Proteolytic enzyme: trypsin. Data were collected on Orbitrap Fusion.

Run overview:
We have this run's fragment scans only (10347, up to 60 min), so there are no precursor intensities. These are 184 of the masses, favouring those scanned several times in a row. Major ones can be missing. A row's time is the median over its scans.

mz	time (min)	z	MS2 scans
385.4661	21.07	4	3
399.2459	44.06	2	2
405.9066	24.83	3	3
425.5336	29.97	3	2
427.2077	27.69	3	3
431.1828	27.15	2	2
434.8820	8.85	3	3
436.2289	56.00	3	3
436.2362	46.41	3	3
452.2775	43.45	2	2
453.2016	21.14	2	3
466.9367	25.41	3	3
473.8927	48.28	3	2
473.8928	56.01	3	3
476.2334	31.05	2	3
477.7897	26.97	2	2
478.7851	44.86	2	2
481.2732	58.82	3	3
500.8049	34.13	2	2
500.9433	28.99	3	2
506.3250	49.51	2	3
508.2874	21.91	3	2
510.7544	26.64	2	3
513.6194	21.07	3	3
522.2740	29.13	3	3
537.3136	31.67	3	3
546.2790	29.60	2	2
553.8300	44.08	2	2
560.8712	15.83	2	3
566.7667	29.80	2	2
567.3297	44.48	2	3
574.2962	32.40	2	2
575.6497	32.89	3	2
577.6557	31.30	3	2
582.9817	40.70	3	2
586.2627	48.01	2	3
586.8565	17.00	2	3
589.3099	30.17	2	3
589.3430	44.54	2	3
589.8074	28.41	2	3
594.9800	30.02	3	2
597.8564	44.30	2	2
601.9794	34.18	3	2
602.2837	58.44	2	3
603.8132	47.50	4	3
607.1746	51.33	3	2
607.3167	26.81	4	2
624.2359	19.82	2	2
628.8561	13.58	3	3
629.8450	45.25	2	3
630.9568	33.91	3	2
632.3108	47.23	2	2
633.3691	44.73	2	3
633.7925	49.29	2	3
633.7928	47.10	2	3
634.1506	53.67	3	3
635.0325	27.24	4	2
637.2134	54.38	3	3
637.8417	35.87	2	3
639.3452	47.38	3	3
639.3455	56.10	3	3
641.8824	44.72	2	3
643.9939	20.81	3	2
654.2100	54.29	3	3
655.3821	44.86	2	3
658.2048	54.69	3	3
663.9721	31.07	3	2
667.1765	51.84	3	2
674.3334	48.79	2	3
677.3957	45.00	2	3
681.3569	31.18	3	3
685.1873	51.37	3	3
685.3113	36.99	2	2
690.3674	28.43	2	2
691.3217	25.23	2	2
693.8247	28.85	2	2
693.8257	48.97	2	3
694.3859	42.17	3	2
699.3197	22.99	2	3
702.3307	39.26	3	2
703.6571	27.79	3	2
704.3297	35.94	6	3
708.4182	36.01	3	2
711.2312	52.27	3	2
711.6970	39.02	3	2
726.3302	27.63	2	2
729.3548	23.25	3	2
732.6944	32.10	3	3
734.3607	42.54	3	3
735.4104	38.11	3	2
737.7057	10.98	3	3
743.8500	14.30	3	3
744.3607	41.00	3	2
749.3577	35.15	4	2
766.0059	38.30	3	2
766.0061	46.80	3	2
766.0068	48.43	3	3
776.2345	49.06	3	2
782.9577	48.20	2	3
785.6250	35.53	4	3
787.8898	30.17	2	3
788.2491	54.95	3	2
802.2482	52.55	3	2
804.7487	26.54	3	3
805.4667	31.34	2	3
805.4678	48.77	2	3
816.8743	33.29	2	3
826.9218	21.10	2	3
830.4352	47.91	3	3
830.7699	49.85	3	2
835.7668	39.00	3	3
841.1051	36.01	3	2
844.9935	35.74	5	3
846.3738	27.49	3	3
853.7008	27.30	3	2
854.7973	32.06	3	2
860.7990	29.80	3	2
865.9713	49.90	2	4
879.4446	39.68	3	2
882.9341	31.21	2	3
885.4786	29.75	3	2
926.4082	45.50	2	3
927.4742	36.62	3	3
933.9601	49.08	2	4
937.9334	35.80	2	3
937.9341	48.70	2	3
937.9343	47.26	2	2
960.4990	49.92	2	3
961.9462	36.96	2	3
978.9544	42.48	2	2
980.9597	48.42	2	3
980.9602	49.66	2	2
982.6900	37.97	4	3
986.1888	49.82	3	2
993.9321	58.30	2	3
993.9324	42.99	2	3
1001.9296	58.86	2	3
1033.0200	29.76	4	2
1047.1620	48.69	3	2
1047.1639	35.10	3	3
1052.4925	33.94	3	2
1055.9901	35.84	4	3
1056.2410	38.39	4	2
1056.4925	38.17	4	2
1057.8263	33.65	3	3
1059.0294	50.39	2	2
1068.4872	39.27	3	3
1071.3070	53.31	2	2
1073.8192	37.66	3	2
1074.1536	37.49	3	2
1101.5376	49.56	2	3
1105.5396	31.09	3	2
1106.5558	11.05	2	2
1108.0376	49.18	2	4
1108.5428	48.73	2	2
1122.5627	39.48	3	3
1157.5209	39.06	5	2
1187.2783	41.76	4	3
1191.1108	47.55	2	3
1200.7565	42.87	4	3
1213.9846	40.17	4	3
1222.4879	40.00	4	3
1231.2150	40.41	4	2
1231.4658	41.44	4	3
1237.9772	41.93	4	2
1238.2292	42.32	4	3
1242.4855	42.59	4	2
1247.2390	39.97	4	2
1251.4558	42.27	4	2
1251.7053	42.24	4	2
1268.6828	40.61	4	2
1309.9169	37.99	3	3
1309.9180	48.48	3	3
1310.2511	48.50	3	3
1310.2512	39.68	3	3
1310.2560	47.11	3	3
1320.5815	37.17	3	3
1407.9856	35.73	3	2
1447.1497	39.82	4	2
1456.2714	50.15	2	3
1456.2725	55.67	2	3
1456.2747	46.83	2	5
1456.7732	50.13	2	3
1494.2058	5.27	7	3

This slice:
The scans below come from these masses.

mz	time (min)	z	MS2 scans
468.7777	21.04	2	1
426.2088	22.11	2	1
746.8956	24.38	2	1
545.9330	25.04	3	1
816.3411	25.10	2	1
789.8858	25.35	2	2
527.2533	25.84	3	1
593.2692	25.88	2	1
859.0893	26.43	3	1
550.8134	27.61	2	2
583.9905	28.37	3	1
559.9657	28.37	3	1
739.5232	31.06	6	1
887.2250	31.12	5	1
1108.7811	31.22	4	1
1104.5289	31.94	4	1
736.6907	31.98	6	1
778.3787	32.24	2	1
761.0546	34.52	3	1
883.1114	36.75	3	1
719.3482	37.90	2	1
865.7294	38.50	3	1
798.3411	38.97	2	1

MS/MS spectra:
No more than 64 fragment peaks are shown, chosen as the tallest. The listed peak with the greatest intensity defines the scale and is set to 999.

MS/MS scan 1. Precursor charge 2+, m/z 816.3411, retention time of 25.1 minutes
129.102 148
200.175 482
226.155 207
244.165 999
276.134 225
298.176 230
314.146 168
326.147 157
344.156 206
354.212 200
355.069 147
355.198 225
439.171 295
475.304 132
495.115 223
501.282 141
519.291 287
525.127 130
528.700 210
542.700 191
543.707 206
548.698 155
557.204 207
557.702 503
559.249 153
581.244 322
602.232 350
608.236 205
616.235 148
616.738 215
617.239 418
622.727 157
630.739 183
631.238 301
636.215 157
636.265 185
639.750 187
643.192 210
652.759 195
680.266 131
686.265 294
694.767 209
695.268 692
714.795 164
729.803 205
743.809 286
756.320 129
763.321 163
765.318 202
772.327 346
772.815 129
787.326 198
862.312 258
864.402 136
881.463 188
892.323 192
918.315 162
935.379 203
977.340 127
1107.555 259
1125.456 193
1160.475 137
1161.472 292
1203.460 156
Peak assignments: 244.165 y2 +PK, 519.291 y4 +FQ, 881.463 y7 +PQH, 1160.475 y9 +PE(fe), 344.156 b5, 557.204 b11^2, 630.739 b12^2 +F, 694.767 b13^2 +Q, 129.102 y1-18, 226.155 y2-18, 354.212 y3-18, 355.198 y3-17, 501.282 y4-18, 636.265 y10-17^2, 714.795 y12-18^2, 743.809 y13-17^2, 326.147 b5-18
Rank 1: GAGSAQPEPQHFQPK with an iron(III) ion in place of three protons (+52.911 Da) (unlocalised) - toss-up, 40% / something else - toss-up, 60%

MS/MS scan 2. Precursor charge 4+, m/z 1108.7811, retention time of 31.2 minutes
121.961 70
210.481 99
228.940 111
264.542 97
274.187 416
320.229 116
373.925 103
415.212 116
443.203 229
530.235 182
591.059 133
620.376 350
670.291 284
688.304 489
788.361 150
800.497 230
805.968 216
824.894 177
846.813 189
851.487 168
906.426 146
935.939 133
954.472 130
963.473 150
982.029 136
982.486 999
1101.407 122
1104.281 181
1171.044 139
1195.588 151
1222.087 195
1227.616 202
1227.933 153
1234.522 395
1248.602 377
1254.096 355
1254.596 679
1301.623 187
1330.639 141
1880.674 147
Peak assignments: 274.187 y2 +VR, 935.939 y15^2, 1254.096 y21^2, 1248.602 y33^3, 443.203 b4, 530.235 b5 +S, 688.304 b7 +GT, 824.894 b17^2, 906.426 b18^2 +Y, 1222.087 y21-64^2, 1301.623 y22-18^2, 670.291 b7-18, 1104.281 prec-17^4, 1254.596 y21^2 iso1
Rank 1: ASFHSGTPPPFGGASHLYIPAPPHHHPHHHAPQQHQM(ox)DVR as its M+1 isotope - toss-up, 50% / something else - toss-up, 50%

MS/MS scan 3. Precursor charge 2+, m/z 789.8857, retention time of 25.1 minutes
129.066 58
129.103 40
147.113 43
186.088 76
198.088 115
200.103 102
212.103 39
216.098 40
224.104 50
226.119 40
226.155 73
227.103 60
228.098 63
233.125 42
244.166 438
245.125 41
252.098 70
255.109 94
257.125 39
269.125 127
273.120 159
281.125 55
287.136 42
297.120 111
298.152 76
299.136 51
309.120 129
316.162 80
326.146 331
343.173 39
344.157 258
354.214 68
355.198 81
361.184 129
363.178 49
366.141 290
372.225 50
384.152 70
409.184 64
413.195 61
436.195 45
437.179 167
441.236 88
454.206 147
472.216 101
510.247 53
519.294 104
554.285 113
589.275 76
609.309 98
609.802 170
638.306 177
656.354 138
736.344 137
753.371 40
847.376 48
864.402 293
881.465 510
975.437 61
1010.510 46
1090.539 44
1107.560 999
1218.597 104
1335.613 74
Peak assignments: 147.113 y1 +K, 244.166 y2 +P, 372.225 y3 +Q, 519.294 y4 +F, 656.354 y5 +H, 881.465 y7 +PQ, 441.236 y7^2, 1010.510 y8 +E, 1107.560 y9 +P, 554.285 y9^2, 129.066 b2 +GA, 186.088 b3 +G, 273.120 b4 +S, 344.157 b5 +A, 472.216 b6 +Q, 1335.613 b13, 129.103 y1-18, 226.155 y2-18, 354.214 y3-18, 355.198 y3-17, 1090.539 y9-17, 1218.597 y10-17, 609.309 y10-18^2, 609.802 y10-17^2, 255.109 b4-18, 326.146 b5-18, 454.206 b6-18, 245.125 a4, 316.162 a5, 198.088 internal-AGS-18, 200.103 internal-AQ, 216.098 internal-AGS, 226.119 internal-QP, 227.103 internal-PE, 269.125 internal-SAQ-18, 287.136 internal-SAQ, 363.178 internal-PQH, 413.195 internal-QHF, 510.247 internal-PQHF, 589.275 internal-PEPQH, 638.306 internal-PQHFQ, 736.344 internal-PEPQHF
Rank 1: GAGSAQPEPQHFQPK - near certain, 99%

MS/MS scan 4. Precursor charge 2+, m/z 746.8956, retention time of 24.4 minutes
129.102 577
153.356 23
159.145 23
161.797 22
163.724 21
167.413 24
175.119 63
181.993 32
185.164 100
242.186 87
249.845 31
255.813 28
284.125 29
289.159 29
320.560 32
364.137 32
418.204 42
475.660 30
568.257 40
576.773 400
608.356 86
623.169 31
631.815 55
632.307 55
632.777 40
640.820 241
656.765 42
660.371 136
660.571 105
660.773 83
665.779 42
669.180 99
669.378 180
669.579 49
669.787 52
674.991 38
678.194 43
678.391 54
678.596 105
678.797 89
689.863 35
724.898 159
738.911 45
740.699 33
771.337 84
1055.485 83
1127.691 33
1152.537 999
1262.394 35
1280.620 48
Peak assignments: 175.119 y1 +R, 289.159 y2 +N, 418.204 y3 +E, 771.337 y6 +SHE, 1055.485 y9 +GNL, 1152.537 y10 +P, 576.773 y10^2, 640.820 y11^2 +K, 568.257 y10-17^2, 631.815 y11-18^2, 632.307 y11-17^2, 185.164 a2, 242.186 internal-LK
Rank 1: VLKPGNLSHEENR - near certain, 99%

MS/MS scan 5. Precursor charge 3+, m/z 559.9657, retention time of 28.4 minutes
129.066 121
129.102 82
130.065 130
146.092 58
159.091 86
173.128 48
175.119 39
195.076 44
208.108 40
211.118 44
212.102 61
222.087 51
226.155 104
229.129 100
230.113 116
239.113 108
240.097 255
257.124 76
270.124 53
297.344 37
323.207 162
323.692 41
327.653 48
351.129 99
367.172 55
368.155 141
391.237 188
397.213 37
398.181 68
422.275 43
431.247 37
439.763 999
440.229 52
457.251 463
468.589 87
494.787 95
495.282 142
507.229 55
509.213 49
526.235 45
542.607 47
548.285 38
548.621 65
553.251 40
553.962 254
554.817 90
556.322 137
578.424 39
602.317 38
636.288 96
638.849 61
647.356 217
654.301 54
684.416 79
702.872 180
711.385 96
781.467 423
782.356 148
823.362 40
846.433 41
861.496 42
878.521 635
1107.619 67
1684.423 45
Peak assignments: 175.119 y1 +R, 457.251 y4 +PQG, 229.129 y4^2, 556.322 y5 +V, 684.416 y6 +K, 781.467 y7 +P, 391.237 y7^2, 878.521 y8 +P, 439.763 y8^2, 1107.619 y10 +TQ, 647.356 y11^2 +W, 711.385 y12^2 +Q, 257.124 b2 +QQ, 440.229 y4-17, 861.496 y8-17, 431.247 y8-17^2, 495.282 y9-17^2, 702.872 y12-17^2, 239.113 b2-18, 240.097 b2-17, 367.172 b3-18, 368.155 b3-17, 553.251 b4-18, 654.301 b5-18, 782.356 b6-18, 602.317 b10-18^2, 553.962 prec-18^3, 212.102 internal-TQ-18, 226.155 internal-PK, 230.113 internal-TQ, 323.207 internal-PPK, 422.275 internal-PPKV, 159.091 immonium W
Rank 1: QQQWTQPPKVPQGR - near certain, 99%

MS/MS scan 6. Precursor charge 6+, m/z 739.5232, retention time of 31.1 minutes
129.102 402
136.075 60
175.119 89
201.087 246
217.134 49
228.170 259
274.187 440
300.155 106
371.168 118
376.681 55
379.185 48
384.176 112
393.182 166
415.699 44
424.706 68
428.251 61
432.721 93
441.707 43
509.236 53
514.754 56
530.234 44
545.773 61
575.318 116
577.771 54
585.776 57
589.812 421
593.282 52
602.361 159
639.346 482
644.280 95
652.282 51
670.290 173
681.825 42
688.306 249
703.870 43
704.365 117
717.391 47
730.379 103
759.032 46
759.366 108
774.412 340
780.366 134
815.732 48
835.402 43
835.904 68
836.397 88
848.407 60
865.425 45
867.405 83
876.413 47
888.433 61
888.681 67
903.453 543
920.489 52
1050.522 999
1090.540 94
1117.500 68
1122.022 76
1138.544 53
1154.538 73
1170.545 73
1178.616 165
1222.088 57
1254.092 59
Peak assignments: 175.119 y1 +R, 274.187 y2 +V, 1154.538 y9, 577.771 y9^2, 681.825 y11^2 +HA, 867.405 y14^2 +PHH, 780.366 y19^3, 1254.092 y21^2 +PA, 836.397 y21^3, 530.234 b5, 688.306 b7 +GT, 393.182 b8^2 +P, 441.707 b9^2 +P, 865.425 y7-64, 1090.540 y9-64, 545.773 y9-64^2, 835.402 y14-64^2, 1222.088 y21-64^2, 670.290 b7-18, 384.176 b8-18^2, 509.236 internal-PHHH, 136.075 immonium Y, 835.904 y14-64^2 iso1
Rank 1: ASFHSGTPPPFGGASHLYIPAPPHHHPHHHAPQQHQM(ox)DVR as its M+1 isotope - very likely, 85% / something else - long shot, 15%

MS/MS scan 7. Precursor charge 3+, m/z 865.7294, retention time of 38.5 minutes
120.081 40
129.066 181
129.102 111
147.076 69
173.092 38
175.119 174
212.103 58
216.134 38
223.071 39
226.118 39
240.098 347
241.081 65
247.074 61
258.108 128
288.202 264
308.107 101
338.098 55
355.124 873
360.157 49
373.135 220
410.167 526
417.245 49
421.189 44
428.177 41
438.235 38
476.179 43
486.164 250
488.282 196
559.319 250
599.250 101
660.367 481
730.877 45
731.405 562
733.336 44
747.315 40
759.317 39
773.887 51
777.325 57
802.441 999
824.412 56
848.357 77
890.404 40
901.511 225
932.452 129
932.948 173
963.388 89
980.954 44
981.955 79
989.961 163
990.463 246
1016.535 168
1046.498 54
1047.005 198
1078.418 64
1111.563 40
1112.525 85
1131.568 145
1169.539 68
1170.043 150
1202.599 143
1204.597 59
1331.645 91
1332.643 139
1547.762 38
Peak assignments: 175.119 y1 +R, 288.202 y2 +L, 417.245 y3 +E, 488.282 y4 +A, 559.319 y5 +A, 660.367 y6 +T, 731.405 y7 +A, 802.441 y8 +A, 901.511 y9 +V, 1016.535 y10 +D, 1131.568 y11 +D, 1202.599 y12 +A, 1331.645 y13 +E, 773.887 y15^2 +SK, 824.412 y16^2 +T, 932.452 y18^2 +SE, 989.961 y19^2 +D, 1046.498 y20^2 +L, 1169.539 y22^2 +DM, 258.108 b2 +EQ, 373.135 b3 +D, 980.954 y19-18^2, 240.098 b2-18, 241.081 b2-17, 355.124 b3-18, 486.164 b4-18, 599.250 b5-18, 173.092 internal-AT, 216.134 internal-SK, 247.074 internal-DM, 360.157 internal-DML, 932.948 y18^2 iso1, 990.463 y19^2 iso1, 1170.043 y22^2 iso1, 1332.643 y13 iso1
Rank 1: EQDMLDSETSKEADDVAATAAELR - near certain, 99%

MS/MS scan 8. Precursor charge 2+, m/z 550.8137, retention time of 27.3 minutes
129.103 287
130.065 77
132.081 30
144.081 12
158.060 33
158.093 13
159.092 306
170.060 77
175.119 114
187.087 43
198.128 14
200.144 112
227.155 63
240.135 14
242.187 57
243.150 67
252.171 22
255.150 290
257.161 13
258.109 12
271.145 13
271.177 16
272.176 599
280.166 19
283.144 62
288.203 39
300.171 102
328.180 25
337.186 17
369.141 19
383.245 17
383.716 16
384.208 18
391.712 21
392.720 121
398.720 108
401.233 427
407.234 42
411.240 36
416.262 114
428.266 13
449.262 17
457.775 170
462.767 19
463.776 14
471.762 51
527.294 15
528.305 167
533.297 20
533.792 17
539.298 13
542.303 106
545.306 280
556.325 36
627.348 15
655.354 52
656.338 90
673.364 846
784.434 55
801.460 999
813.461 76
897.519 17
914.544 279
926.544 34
Peak assignments: 175.119 y1 +R, 288.203 y2 +L, 416.262 y3 +Q, 545.306 y4 +E, 673.364 y5 +Q, 337.186 y5^2, 801.460 y6 +K, 401.233 y6^2, 914.544 y7 +L, 457.775 y7^2, 300.171 b2 +WL, 428.266 b3 +K, 556.325 b4 +Q, 158.093 y1-17, 271.177 y2-17, 527.294 y4-18, 655.354 y5-18, 656.338 y5-17, 328.180 y5-18^2, 784.434 y6-17, 392.720 y6-17^2, 897.519 y7-17, 449.262 y7-17^2, 411.240 b3-17, 539.298 b4-17, 272.176 a2, 542.303 prec-17^2, 242.187 internal-LK, 257.161 internal-KQ, 258.109 internal-QE, 159.092 immonium W
Rank 1: WLKQEQLR - near certain, 99%

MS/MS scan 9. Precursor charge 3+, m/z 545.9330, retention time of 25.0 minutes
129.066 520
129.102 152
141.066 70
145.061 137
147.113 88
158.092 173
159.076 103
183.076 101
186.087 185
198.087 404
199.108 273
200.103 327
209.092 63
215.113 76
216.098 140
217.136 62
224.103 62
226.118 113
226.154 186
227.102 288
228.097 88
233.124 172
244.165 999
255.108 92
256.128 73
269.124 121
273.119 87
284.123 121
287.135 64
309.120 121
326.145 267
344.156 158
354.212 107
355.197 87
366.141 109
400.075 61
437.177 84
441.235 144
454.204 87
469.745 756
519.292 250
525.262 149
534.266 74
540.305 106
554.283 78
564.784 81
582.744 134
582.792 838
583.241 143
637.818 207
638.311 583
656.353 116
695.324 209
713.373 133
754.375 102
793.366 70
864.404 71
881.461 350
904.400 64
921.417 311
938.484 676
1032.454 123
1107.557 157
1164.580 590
Compared with scan 3, this peptide measures about 57.02 Da heavier. Recurring here: scan 3's b2, b3, b4, b5, y1, y2 and y4. Shifted by that mass, divided by the ion's charge: that scan's y5 to 713.373, y7 to 938.484, y7^2 to 469.745, y9 to 1164.580, y9^2 to 582.792.
Peak assignments: 147.113 y1 +K, 244.165 y2 +P, 519.292 y4 +FQ, 713.373 y5 +H(cam), 938.484 y7 +PQ, 469.745 y7^2, 534.266 y8^2 +E, 1164.580 y9 +P, 582.792 y9^2, 129.066 b2 +GA, 186.087 b3 +G, 273.119 b4 +S, 344.156 b5 +A, 129.102 y1-18, 226.154 y2-18, 354.212 y3-18, 355.197 y3-17, 525.262 y8-18^2, 637.818 y10-18^2, 638.311 y10-17^2, 255.108 b4-18, 326.145 b5-18, 454.204 b6-18, 158.092 a3, 141.066 internal-SA-18, 145.061 internal-GS, 159.076 internal-SA, 198.087 internal-AGS-18, 199.108 internal-PE-28, 200.103 internal-AQ, 209.092 internal-PE-18, 216.098 internal-AGS, 226.118 internal-QP, 227.102 internal-PE, 269.124 internal-SAQ-18, 287.135 internal-SAQ, 695.324 internal-PQH(cam)FQ, 793.366 internal-PEPQH(cam)F
Rank 1: GAGSAQPEPQH(cam)FQPK - likely, 70% / GAGSAQPE(cam)PQHFQPK - long shot, 5% / something else - long shot, 25%

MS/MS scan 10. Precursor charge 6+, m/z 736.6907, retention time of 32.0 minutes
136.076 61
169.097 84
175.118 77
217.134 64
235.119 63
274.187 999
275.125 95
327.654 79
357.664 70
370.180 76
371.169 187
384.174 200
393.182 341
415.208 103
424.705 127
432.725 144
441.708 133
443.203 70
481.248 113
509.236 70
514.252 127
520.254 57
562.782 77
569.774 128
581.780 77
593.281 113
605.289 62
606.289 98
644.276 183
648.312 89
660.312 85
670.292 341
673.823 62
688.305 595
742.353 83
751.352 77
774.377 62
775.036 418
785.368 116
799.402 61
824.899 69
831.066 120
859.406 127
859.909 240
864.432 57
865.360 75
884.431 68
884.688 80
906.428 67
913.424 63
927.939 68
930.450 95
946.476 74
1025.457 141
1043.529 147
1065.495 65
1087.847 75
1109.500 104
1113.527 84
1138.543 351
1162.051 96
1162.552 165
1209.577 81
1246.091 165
Peak assignments: 175.118 y1 +R, 274.187 y2 +V, 520.254 y4 +MD, 648.312 y5 +Q, 913.424 y7 +QH, 1138.543 y9 +PQ, 569.774 y9^2, 1209.577 y10 +A, 605.289 y10^2, 673.823 y11^2 +H, 742.353 y12^2 +H, 859.406 y14^2 +PH, 927.939 y15^2 +H, 1113.527 y18^2 +PHH, 1162.051 y19^2 +P, 775.036 y19^3, 1246.091 y21^2 +PA, 831.066 y21^3, 443.203 b4, 688.305 b7 +SGT, 393.182 b8^2 +P, 441.708 b9^2 +P, 824.899 b17^2, 906.428 b18^2 +Y, 670.292 b7-18, 384.174 b8-18^2, 415.208 a4, 660.312 a7, 169.097 internal-PA, 235.119 internal-PH, 275.125 internal-HH, 509.236 internal-PHHH, 606.289 internal-PPHHH, 136.076 immonium Y, 859.909 y14^2 iso1, 1162.552 y19^2 iso1
Rank 1: ASFHSGTPPPFGGASHLYIPAPPHHHPHHHAPQQHQMDVR - near certain, 99%

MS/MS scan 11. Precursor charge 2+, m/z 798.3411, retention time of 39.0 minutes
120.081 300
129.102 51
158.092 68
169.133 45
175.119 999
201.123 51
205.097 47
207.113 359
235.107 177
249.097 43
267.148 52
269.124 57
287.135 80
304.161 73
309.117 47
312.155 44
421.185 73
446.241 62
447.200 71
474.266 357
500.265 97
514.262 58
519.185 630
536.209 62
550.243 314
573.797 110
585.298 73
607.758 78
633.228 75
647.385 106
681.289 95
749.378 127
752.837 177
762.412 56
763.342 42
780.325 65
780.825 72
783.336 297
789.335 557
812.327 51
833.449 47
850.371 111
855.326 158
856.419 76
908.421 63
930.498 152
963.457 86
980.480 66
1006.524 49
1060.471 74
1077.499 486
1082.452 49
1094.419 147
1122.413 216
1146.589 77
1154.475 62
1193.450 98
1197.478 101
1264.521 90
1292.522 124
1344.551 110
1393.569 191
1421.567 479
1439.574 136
Peak assignments: 175.119 y1 +R, 304.161 y2 +E, 474.266 y4 +AV, 763.342 y6 +C(cam)E, 850.371 y7 +S, 963.457 y8 +I, 1077.499 y9 +N, 607.758 y10^2 +D(na), 681.289 y11^2 +F, 235.107 b2 +SF, 519.185 b4 +FD(na), 633.228 b5 +N, 1122.413 b9, 1193.450 b10 +A, 1292.522 b11 +V, 1421.567 b12 +E, 158.092 y1-17, 287.135 y2-17, 585.298 y5-18, 1060.471 y9-17, 1197.478 y10-17, 1344.551 y11-17, 207.113 a2, 1094.419 a9, 1264.521 a11, 1393.569 a12, 789.335 prec-18^2, 201.123 internal-IS, 120.081 immonium F
Rank 1: SFFDNISC(cam)EAVER with a sodium ion in place of a proton (+21.982 Da) (unlocalised) - very likely, 90%

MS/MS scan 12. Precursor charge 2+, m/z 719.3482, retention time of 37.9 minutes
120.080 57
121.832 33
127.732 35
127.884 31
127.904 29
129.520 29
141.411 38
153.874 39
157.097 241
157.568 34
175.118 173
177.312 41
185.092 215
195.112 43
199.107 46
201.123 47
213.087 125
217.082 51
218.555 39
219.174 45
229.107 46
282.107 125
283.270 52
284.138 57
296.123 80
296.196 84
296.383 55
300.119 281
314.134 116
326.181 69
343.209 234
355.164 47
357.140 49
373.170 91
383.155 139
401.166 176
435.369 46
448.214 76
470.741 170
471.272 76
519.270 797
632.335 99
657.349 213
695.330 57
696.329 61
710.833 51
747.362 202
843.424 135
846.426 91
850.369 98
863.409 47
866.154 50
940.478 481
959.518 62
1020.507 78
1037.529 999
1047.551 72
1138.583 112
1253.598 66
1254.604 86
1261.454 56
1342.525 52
Peak assignments: 175.118 y1 +R, 343.209 y3 +PA, 471.272 y4 +Q, 657.349 y5 +W, 843.424 y6 +W, 940.478 y7 +P, 470.741 y7^2, 1037.529 y8 +P, 519.270 y8^2, 1138.583 y9 +T, 1253.598 y10 +D, 185.092 b2 +SP, 300.119 b3 +D, 401.166 b4 +T, 326.181 y3-17, 1020.507 y8-17, 282.107 b3-18, 383.155 b4-18, 157.097 a2, 373.170 a4, 710.833 prec-17^2, 195.112 internal-PP, 199.107 internal-TP, 213.087 internal-PD, 217.082 internal-DT, 284.138 internal-PW, 296.123 internal-PDT-18, 314.134 internal-PDT, 695.330 internal-PPWWQ, 1254.604 y10 iso1
Rank 1: SPDTPPWWQPAR - near certain, 99%

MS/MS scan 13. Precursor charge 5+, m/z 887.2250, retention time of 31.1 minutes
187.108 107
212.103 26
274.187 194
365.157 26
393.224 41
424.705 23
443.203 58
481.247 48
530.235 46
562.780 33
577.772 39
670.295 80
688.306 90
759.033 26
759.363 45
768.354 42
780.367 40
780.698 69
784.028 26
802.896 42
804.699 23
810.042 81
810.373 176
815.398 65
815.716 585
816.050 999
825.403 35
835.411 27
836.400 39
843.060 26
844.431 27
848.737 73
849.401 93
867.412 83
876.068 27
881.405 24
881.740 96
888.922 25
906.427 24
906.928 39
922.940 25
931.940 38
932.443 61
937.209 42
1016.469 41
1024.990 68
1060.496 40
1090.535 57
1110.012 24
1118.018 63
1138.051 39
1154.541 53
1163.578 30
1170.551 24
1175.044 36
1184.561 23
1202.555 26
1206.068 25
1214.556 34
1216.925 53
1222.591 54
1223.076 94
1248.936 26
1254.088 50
Peak assignments: 274.187 y2 +VR, 1154.541 y9, 577.772 y9^2, 867.412 y14^2, 780.367 y19^3, 1254.088 y21^2 +PA, 836.400 y21^3, 443.203 b4, 530.235 b5 +S, 688.306 b7 +GT, 768.354 b16^2, 906.427 b18^2 +LY, 1090.535 y9-64, 835.411 y14-64^2, 670.295 b7-18, 780.698 y19^3 iso1, 906.928 b18^2 iso1
Rank 1: ASFHSGTPPPFGGASHLYIPAPPHHHPHHHAPQQHQM(ox)DVR as its M+1 isotope - very likely, 85% / something else - long shot, 15%

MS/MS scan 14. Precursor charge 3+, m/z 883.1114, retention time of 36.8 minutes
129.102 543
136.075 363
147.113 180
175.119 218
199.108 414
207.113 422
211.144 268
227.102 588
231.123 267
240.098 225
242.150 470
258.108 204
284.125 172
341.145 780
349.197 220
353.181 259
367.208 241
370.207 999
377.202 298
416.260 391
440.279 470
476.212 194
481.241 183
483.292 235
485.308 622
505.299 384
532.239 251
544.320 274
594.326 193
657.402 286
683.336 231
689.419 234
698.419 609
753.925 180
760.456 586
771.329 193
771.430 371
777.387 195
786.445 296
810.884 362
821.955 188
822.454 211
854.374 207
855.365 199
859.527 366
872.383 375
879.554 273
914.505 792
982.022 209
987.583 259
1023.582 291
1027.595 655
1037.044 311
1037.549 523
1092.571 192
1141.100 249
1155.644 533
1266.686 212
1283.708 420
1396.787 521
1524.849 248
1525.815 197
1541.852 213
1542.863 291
Peak assignments: 147.113 y1 +K, 377.202 y3 +TE, 505.299 y4 +K, 689.419 y6 +AI, 760.456 y7 +A, 859.527 y8 +V, 987.583 y9 +Q, 1541.852 y14, 771.430 y14^2, 821.955 y15^2 +T, 1037.044 y19^2, 129.102 y1-18, 207.113 a2, 242.150 internal-VAA, 284.125 internal-PAD, 341.145 internal-PEN, 370.207 internal-QVAA, 532.239 internal-PADFT, 683.336 internal-PLSQEQ, 136.075 immonium Y, 822.454 y15^2 iso1, 1037.549 y19^2 iso1, 1542.863 y14 iso1
Rank 1: AYPENPADFTPLSQEQVAAIKTEK - very likely, 90%

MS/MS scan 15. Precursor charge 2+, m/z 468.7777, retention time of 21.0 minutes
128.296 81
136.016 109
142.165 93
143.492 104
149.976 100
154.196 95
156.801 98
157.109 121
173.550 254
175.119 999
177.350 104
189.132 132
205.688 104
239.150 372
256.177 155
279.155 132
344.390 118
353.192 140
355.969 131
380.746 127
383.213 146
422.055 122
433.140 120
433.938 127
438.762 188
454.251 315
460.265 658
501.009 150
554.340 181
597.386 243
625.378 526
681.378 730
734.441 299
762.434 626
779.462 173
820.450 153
Peak assignments: 175.119 y1 +R, 383.213 y3 +AH, 454.251 y4 +A, 681.378 y6 +NL, 256.177 b2 +VR, 554.340 b5 +NLA, 625.378 b6 +A, 762.434 b7 +H, 157.109 y1-18, 820.450 y7-17, 239.150 b2-17, 353.192 b3-17, 597.386 a6, 734.441 a7, 460.265 prec-17^2
Rank 1: VRNLAAHR - near certain, 99%

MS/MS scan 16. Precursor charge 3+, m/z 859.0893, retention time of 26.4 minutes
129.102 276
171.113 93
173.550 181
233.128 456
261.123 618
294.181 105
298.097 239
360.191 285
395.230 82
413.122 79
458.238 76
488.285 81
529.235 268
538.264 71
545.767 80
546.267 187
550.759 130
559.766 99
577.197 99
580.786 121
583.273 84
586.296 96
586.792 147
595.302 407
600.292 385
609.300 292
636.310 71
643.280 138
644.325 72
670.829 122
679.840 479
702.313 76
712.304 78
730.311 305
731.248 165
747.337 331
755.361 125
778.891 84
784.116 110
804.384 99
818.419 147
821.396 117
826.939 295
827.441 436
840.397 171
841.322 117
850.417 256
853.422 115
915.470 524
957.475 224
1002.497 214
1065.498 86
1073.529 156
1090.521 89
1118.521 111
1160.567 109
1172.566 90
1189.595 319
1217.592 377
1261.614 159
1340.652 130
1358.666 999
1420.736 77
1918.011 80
Peak assignments: 294.181 y2 +FK, 395.230 y3 +T, 818.419 y7, 915.470 y8 +P, 458.238 y8^2, 1002.497 y9 +S, 1073.529 y10 +A, 1160.567 y11 +S, 580.786 y11^2, 1261.614 y12 +T, 1358.666 y13 +P, 679.840 y13^2, 529.235 b4, 643.280 b5 +N, 730.311 b6 +S, 1118.521 b9 +KPY, 559.766 b9^2, 1217.592 b10 +V, 609.300 b10^2, 129.102 y1-18, 1340.652 y13-18, 670.829 y13-18^2, 850.417 y16-18^2, 712.304 b6-18, 840.397 b7-18, 550.759 b9-18^2, 600.292 b10-18^2, 702.313 a6, 1090.521 a9, 1189.595 a10, 853.422 prec-17^3, 233.128 internal-PY-28, 261.123 internal-PY, 360.191 internal-PYV, 488.285 internal-KPYV
Rank 1: QREDNSKPYVPTSASPHTNATFK - near certain, 99%

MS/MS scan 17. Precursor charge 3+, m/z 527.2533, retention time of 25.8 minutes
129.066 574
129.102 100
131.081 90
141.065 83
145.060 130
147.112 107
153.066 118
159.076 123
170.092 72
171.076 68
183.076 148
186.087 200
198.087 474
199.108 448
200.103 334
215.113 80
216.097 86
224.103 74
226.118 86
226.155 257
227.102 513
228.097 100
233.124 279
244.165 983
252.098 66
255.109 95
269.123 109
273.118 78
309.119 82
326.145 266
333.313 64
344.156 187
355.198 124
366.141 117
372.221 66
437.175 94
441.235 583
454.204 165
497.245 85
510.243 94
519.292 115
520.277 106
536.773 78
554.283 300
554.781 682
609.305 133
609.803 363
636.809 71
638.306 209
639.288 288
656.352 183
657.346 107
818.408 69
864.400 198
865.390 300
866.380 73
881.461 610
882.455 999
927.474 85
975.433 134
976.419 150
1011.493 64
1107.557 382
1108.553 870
Compared with scan 3, this peptide measures about 0.98 Da heavier. The peaks in common include that scan's y2, y3, y4, y5, y7, y7^2, y9 and y9^2.
Peak assignments: 147.112 y1 +K, 244.165 y2 +P, 372.221 y3 +Q, 519.292 y4 +F, 656.352 y5 +H, 881.461 y7 +PQ, 441.235 y7^2, 1107.557 y9 +PE, 554.283 y9^2, 129.066 b2 +GA, 186.087 b3 +G, 273.118 b4 +S, 344.156 b5 +A, 129.102 y1-18, 226.155 y2-18, 355.198 y3-17, 497.245 y8-17^2, 609.803 y10-18^2, 255.109 b4-18, 326.145 b5-18, 198.087 internal-AGS-18, 216.097 internal-AGS, 510.243 internal-PQHF, 638.306 internal-PQHFQ
Rank 1: GAGSAQ(deam)PEPQHFQPK - likely, 75% / GAGSAQPEPQHFQPK as its M+1 isotope - long shot, 5% / GAGSAQPEPQ(deam)HFQPK - long shot, 5% / something else - long shot, 15%

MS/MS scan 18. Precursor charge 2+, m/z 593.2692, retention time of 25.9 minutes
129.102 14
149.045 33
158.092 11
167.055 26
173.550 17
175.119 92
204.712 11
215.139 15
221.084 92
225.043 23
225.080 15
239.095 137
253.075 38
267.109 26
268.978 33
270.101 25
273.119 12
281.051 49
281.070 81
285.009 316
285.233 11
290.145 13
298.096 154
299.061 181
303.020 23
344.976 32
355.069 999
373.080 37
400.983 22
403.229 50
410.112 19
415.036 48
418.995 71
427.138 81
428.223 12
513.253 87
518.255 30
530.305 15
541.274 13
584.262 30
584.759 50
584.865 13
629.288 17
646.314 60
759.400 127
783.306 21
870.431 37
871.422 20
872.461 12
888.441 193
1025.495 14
Peak assignments: 175.119 y1 +R, 290.145 y2 +D, 403.229 y3 +I, 518.255 y4 +D, 646.314 y5 +Q, 759.400 y6 +L, 888.441 y7 +E, 1025.495 y8 +H, 513.253 y8^2, 298.096 b2 +C(cam)H, 427.138 b3 +E, 783.306 b6 +LQD, 158.092 y1-17, 273.119 y2-17, 629.288 y5-17, 870.431 y7-18, 871.422 y7-17, 270.101 a2, 584.262 prec-18^2, 584.759 prec-17^2
Rank 1: C(cam)HELQDIDR - near certain, 99%

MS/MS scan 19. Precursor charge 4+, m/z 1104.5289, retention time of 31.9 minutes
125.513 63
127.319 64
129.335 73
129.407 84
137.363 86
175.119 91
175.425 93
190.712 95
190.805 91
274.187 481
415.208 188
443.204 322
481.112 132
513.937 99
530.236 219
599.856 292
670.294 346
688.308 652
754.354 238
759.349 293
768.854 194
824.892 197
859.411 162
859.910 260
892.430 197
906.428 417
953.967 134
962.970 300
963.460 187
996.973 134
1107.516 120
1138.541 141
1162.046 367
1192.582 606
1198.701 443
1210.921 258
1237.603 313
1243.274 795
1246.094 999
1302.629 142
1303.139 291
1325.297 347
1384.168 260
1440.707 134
Same neutral mass as scan 10, at another charge and at about the same time. The peaks in common include scan 10's b17^2, b18^2, y1, y2, y9, y14^2, y19^2 and y21^2.
Peak assignments: 175.119 y1 +R, 274.187 y2 +V, 1138.541 y9, 859.411 y14^2, 1162.046 y19^2, 1246.094 y21^2 +PA, 1302.629 y22^2 +I, 1384.168 y23^2 +Y, 1440.707 y24^2 +L, 1243.274 y33^3, 443.204 b4, 530.236 b5 +S, 688.308 b7 +GT, 824.892 b17^2, 906.428 b18^2 +Y, 962.970 b19^2 +I, 1210.921 b34^3, 670.294 b7-18, 759.349 b16-18^2, 953.967 b19-18^2, 415.208 a4, 859.910 y14^2 iso1, 1303.139 y22^2 iso1
Rank 1: ASFHSGTPPPFGGASHLYIPAPPHHHPHHHAPQQHQMDVR - very likely, 90%

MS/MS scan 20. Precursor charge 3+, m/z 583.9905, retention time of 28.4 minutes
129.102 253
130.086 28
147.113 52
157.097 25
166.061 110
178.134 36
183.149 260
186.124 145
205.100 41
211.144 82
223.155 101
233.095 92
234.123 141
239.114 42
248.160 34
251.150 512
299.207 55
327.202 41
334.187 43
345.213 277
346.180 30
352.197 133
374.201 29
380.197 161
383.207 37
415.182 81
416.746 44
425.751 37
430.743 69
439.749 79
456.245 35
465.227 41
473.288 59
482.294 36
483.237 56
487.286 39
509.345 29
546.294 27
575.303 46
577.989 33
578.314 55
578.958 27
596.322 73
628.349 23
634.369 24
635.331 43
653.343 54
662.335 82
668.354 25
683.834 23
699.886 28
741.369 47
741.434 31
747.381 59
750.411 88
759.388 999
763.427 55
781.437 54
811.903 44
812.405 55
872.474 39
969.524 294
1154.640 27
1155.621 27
Peak assignments: 147.113 y1 +K, 248.160 y2 +T, 345.213 y3 +P, 575.303 y5 +TE, 662.335 y6 +S, 759.388 y7 +P, 380.197 y7^2, 872.474 y8 +I, 969.524 y9 +P, 1154.640 y11 +GK, 634.369 y12^2 +L, 699.886 y13^2 +M, 750.411 y14^2 +T, 546.294 y15^3 +H, 251.150 b2 +LH, 352.197 b3 +T, 483.237 b4 +M, 596.322 b5 +L, 653.343 b6 +G, 781.437 b7 +K, 439.749 b8^2 +P, 129.102 y1-18, 130.086 y1-17, 327.202 y3-18, 456.245 y4-18, 334.187 b3-18, 465.227 b4-18, 635.331 b6-18, 763.427 b7-18, 430.743 b8-18^2, 487.286 b9-18^2, 223.155 a2, 577.989 prec-18^3, 578.314 prec-17^3, 183.149 internal-PI-28, 186.124 internal-GK, 205.100 internal-TM-28, 211.144 internal-PI, 233.095 internal-TM, 239.114 internal-HT, 299.207 internal-LGK, 346.180 internal-TML, 415.182 internal-PSTE
Rank 1: LHTMLGKPIPSTEPTK - near certain, 99%

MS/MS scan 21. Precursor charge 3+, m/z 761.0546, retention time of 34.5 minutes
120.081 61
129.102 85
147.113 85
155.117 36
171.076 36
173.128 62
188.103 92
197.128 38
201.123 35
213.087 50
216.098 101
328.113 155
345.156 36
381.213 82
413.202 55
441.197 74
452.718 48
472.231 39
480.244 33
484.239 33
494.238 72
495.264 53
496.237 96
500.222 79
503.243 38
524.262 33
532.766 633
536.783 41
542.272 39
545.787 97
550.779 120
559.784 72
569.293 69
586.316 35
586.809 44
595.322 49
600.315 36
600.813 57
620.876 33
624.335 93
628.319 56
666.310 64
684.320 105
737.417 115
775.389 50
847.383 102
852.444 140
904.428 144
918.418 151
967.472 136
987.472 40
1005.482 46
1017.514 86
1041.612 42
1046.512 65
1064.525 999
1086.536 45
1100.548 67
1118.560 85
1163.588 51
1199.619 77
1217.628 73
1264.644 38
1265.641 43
Peak assignments: 147.113 y1 +K, 381.213 y3 +YA, 496.237 y4 +D, 624.335 y5 +K, 737.417 y6 +L, 852.444 y7 +D, 967.472 y8 +D, 484.239 y8^2, 1064.525 y9 +P, 532.766 y9^2, 1163.588 y10 +V, 1264.644 y11 +T, 216.098 b2 +NT, 500.222 b4 +FH, 628.319 b5 +K, 775.389 b6 +F, 904.428 b7 +E, 452.718 b7^2, 1017.514 b8 +I, 1118.560 b9 +T, 559.784 b9^2, 1217.628 b10 +V, 129.102 y1-18, 201.123 y2-17, 1046.512 y9-18, 345.156 b3-18, 1100.548 b9-18, 550.779 b9-18^2, 1199.619 b10-18, 600.315 b10-18^2, 188.103 a2, 472.231 a4, 197.128 internal-VP, 213.087 internal-PD, 328.113 internal-PDD, 413.202 internal-TVPD, 441.197 internal-PDDL, 542.272 internal-HKFE, 569.293 internal-PDDLK, 684.320 internal-PDDLKD, 120.081 immonium F, 1265.641 y11 iso1
Rank 1: NTFHKFEITVPDDLKDYAK - near certain, 99%

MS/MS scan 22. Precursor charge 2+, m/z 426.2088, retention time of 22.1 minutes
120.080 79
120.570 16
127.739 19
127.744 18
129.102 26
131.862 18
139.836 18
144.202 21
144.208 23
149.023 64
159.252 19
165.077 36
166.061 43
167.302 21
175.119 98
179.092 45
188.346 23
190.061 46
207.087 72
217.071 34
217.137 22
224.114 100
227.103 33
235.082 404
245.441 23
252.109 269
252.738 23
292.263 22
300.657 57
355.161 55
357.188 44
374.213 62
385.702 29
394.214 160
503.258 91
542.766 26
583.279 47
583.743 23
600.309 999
Peak assignments: no ion series assigned
Rank 1: none found

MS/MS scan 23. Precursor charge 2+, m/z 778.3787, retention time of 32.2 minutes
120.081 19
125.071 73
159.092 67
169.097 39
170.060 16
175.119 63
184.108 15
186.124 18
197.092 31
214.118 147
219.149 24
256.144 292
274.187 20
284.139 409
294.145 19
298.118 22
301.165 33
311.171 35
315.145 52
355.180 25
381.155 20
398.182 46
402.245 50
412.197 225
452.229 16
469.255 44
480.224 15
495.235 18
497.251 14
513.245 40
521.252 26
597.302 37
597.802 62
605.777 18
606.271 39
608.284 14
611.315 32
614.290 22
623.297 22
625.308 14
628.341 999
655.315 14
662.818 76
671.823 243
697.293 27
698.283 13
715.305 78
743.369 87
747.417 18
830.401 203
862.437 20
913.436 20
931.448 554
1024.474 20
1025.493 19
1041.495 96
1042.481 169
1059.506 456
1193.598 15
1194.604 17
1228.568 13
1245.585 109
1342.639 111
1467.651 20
Peak assignments: 175.119 y1 +R, 274.187 y2 +V, 402.245 y3 +Q, 628.341 y5 +PE, 743.369 y6 +D, 830.401 y7 +S, 931.448 y8 +T, 1059.506 y9 +Q, 1245.585 y10 +W, 623.297 y10^2, 1342.639 y11 +P, 671.823 y11^2, 214.118 b2 +VN, 311.171 b3 +P, 497.251 b4 +W, 625.308 b5 +Q, 611.315 y5-17, 913.436 y8-18, 1041.495 y9-18, 1042.481 y9-17, 521.252 y9-18^2, 1228.568 y10-17, 614.290 y10-18^2, 662.818 y11-18^2, 197.092 b2-17, 294.145 b3-17, 480.224 b4-17, 608.284 b5-17, 186.124 a2, 469.255 a4, 256.144 internal-PW-28, 284.139 internal-PW, 315.145 internal-WQ, 398.182 internal-NPW, 412.197 internal-PWQ, 513.245 internal-PWQT, 715.305 internal-PWQTSD, 159.092 immonium W
Rank 1: VNPWQTSDPEQVR - near certain, 99%

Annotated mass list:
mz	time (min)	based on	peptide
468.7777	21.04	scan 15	VRNLAAHR
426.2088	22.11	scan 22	unknown
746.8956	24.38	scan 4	VLKPGNLSHEENR
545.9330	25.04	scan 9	GAGSAQPEPQH(cam)FQPK (uncertain)
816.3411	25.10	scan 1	GAGSAQPEPQHFQPK and an iron(III) ion in place of three protons (+52.911 Da), position not fixed by the fragments (only a guess)
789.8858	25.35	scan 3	GAGSAQPEPQHFQPK
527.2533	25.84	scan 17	GAGSAQ(deam)PEPQHFQPK (modification uncertain)
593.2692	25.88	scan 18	C(cam)HELQDIDR
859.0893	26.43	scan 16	QREDNSKPYVPTSASPHTNATFK
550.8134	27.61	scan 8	WLKQEQLR
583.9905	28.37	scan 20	LHTMLGKPIPSTEPTK
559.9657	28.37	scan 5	QQQWTQPPKVPQGR
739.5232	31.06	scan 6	ASFHSGTPPPFGGASHLYIPAPPHHHPHHHAPQQHQM(ox)DVR as its M+1 isotope
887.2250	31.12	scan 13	ASFHSGTPPPFGGASHLYIPAPPHHHPHHHAPQQHQM(ox)DVR as its M+1 isotope
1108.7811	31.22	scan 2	ASFHSGTPPPFGGASHLYIPAPPHHHPHHHAPQQHQM(ox)DVR as its M+1 isotope (uncertain)
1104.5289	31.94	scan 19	ASFHSGTPPPFGGASHLYIPAPPHHHPHHHAPQQHQMDVR
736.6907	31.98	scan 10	ASFHSGTPPPFGGASHLYIPAPPHHHPHHHAPQQHQMDVR
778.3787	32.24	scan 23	VNPWQTSDPEQVR
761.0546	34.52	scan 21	NTFHKFEITVPDDLKDYAK
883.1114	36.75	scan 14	AYPENPADFTPLSQEQVAAIKTEK
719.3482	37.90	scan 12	SPDTPPWWQPAR
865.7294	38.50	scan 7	EQDMLDSETSKEADDVAATAAELR
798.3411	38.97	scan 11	SFFDNISC(cam)EAVER + a sodium ion in place of a proton (+21.982 Da) (site open)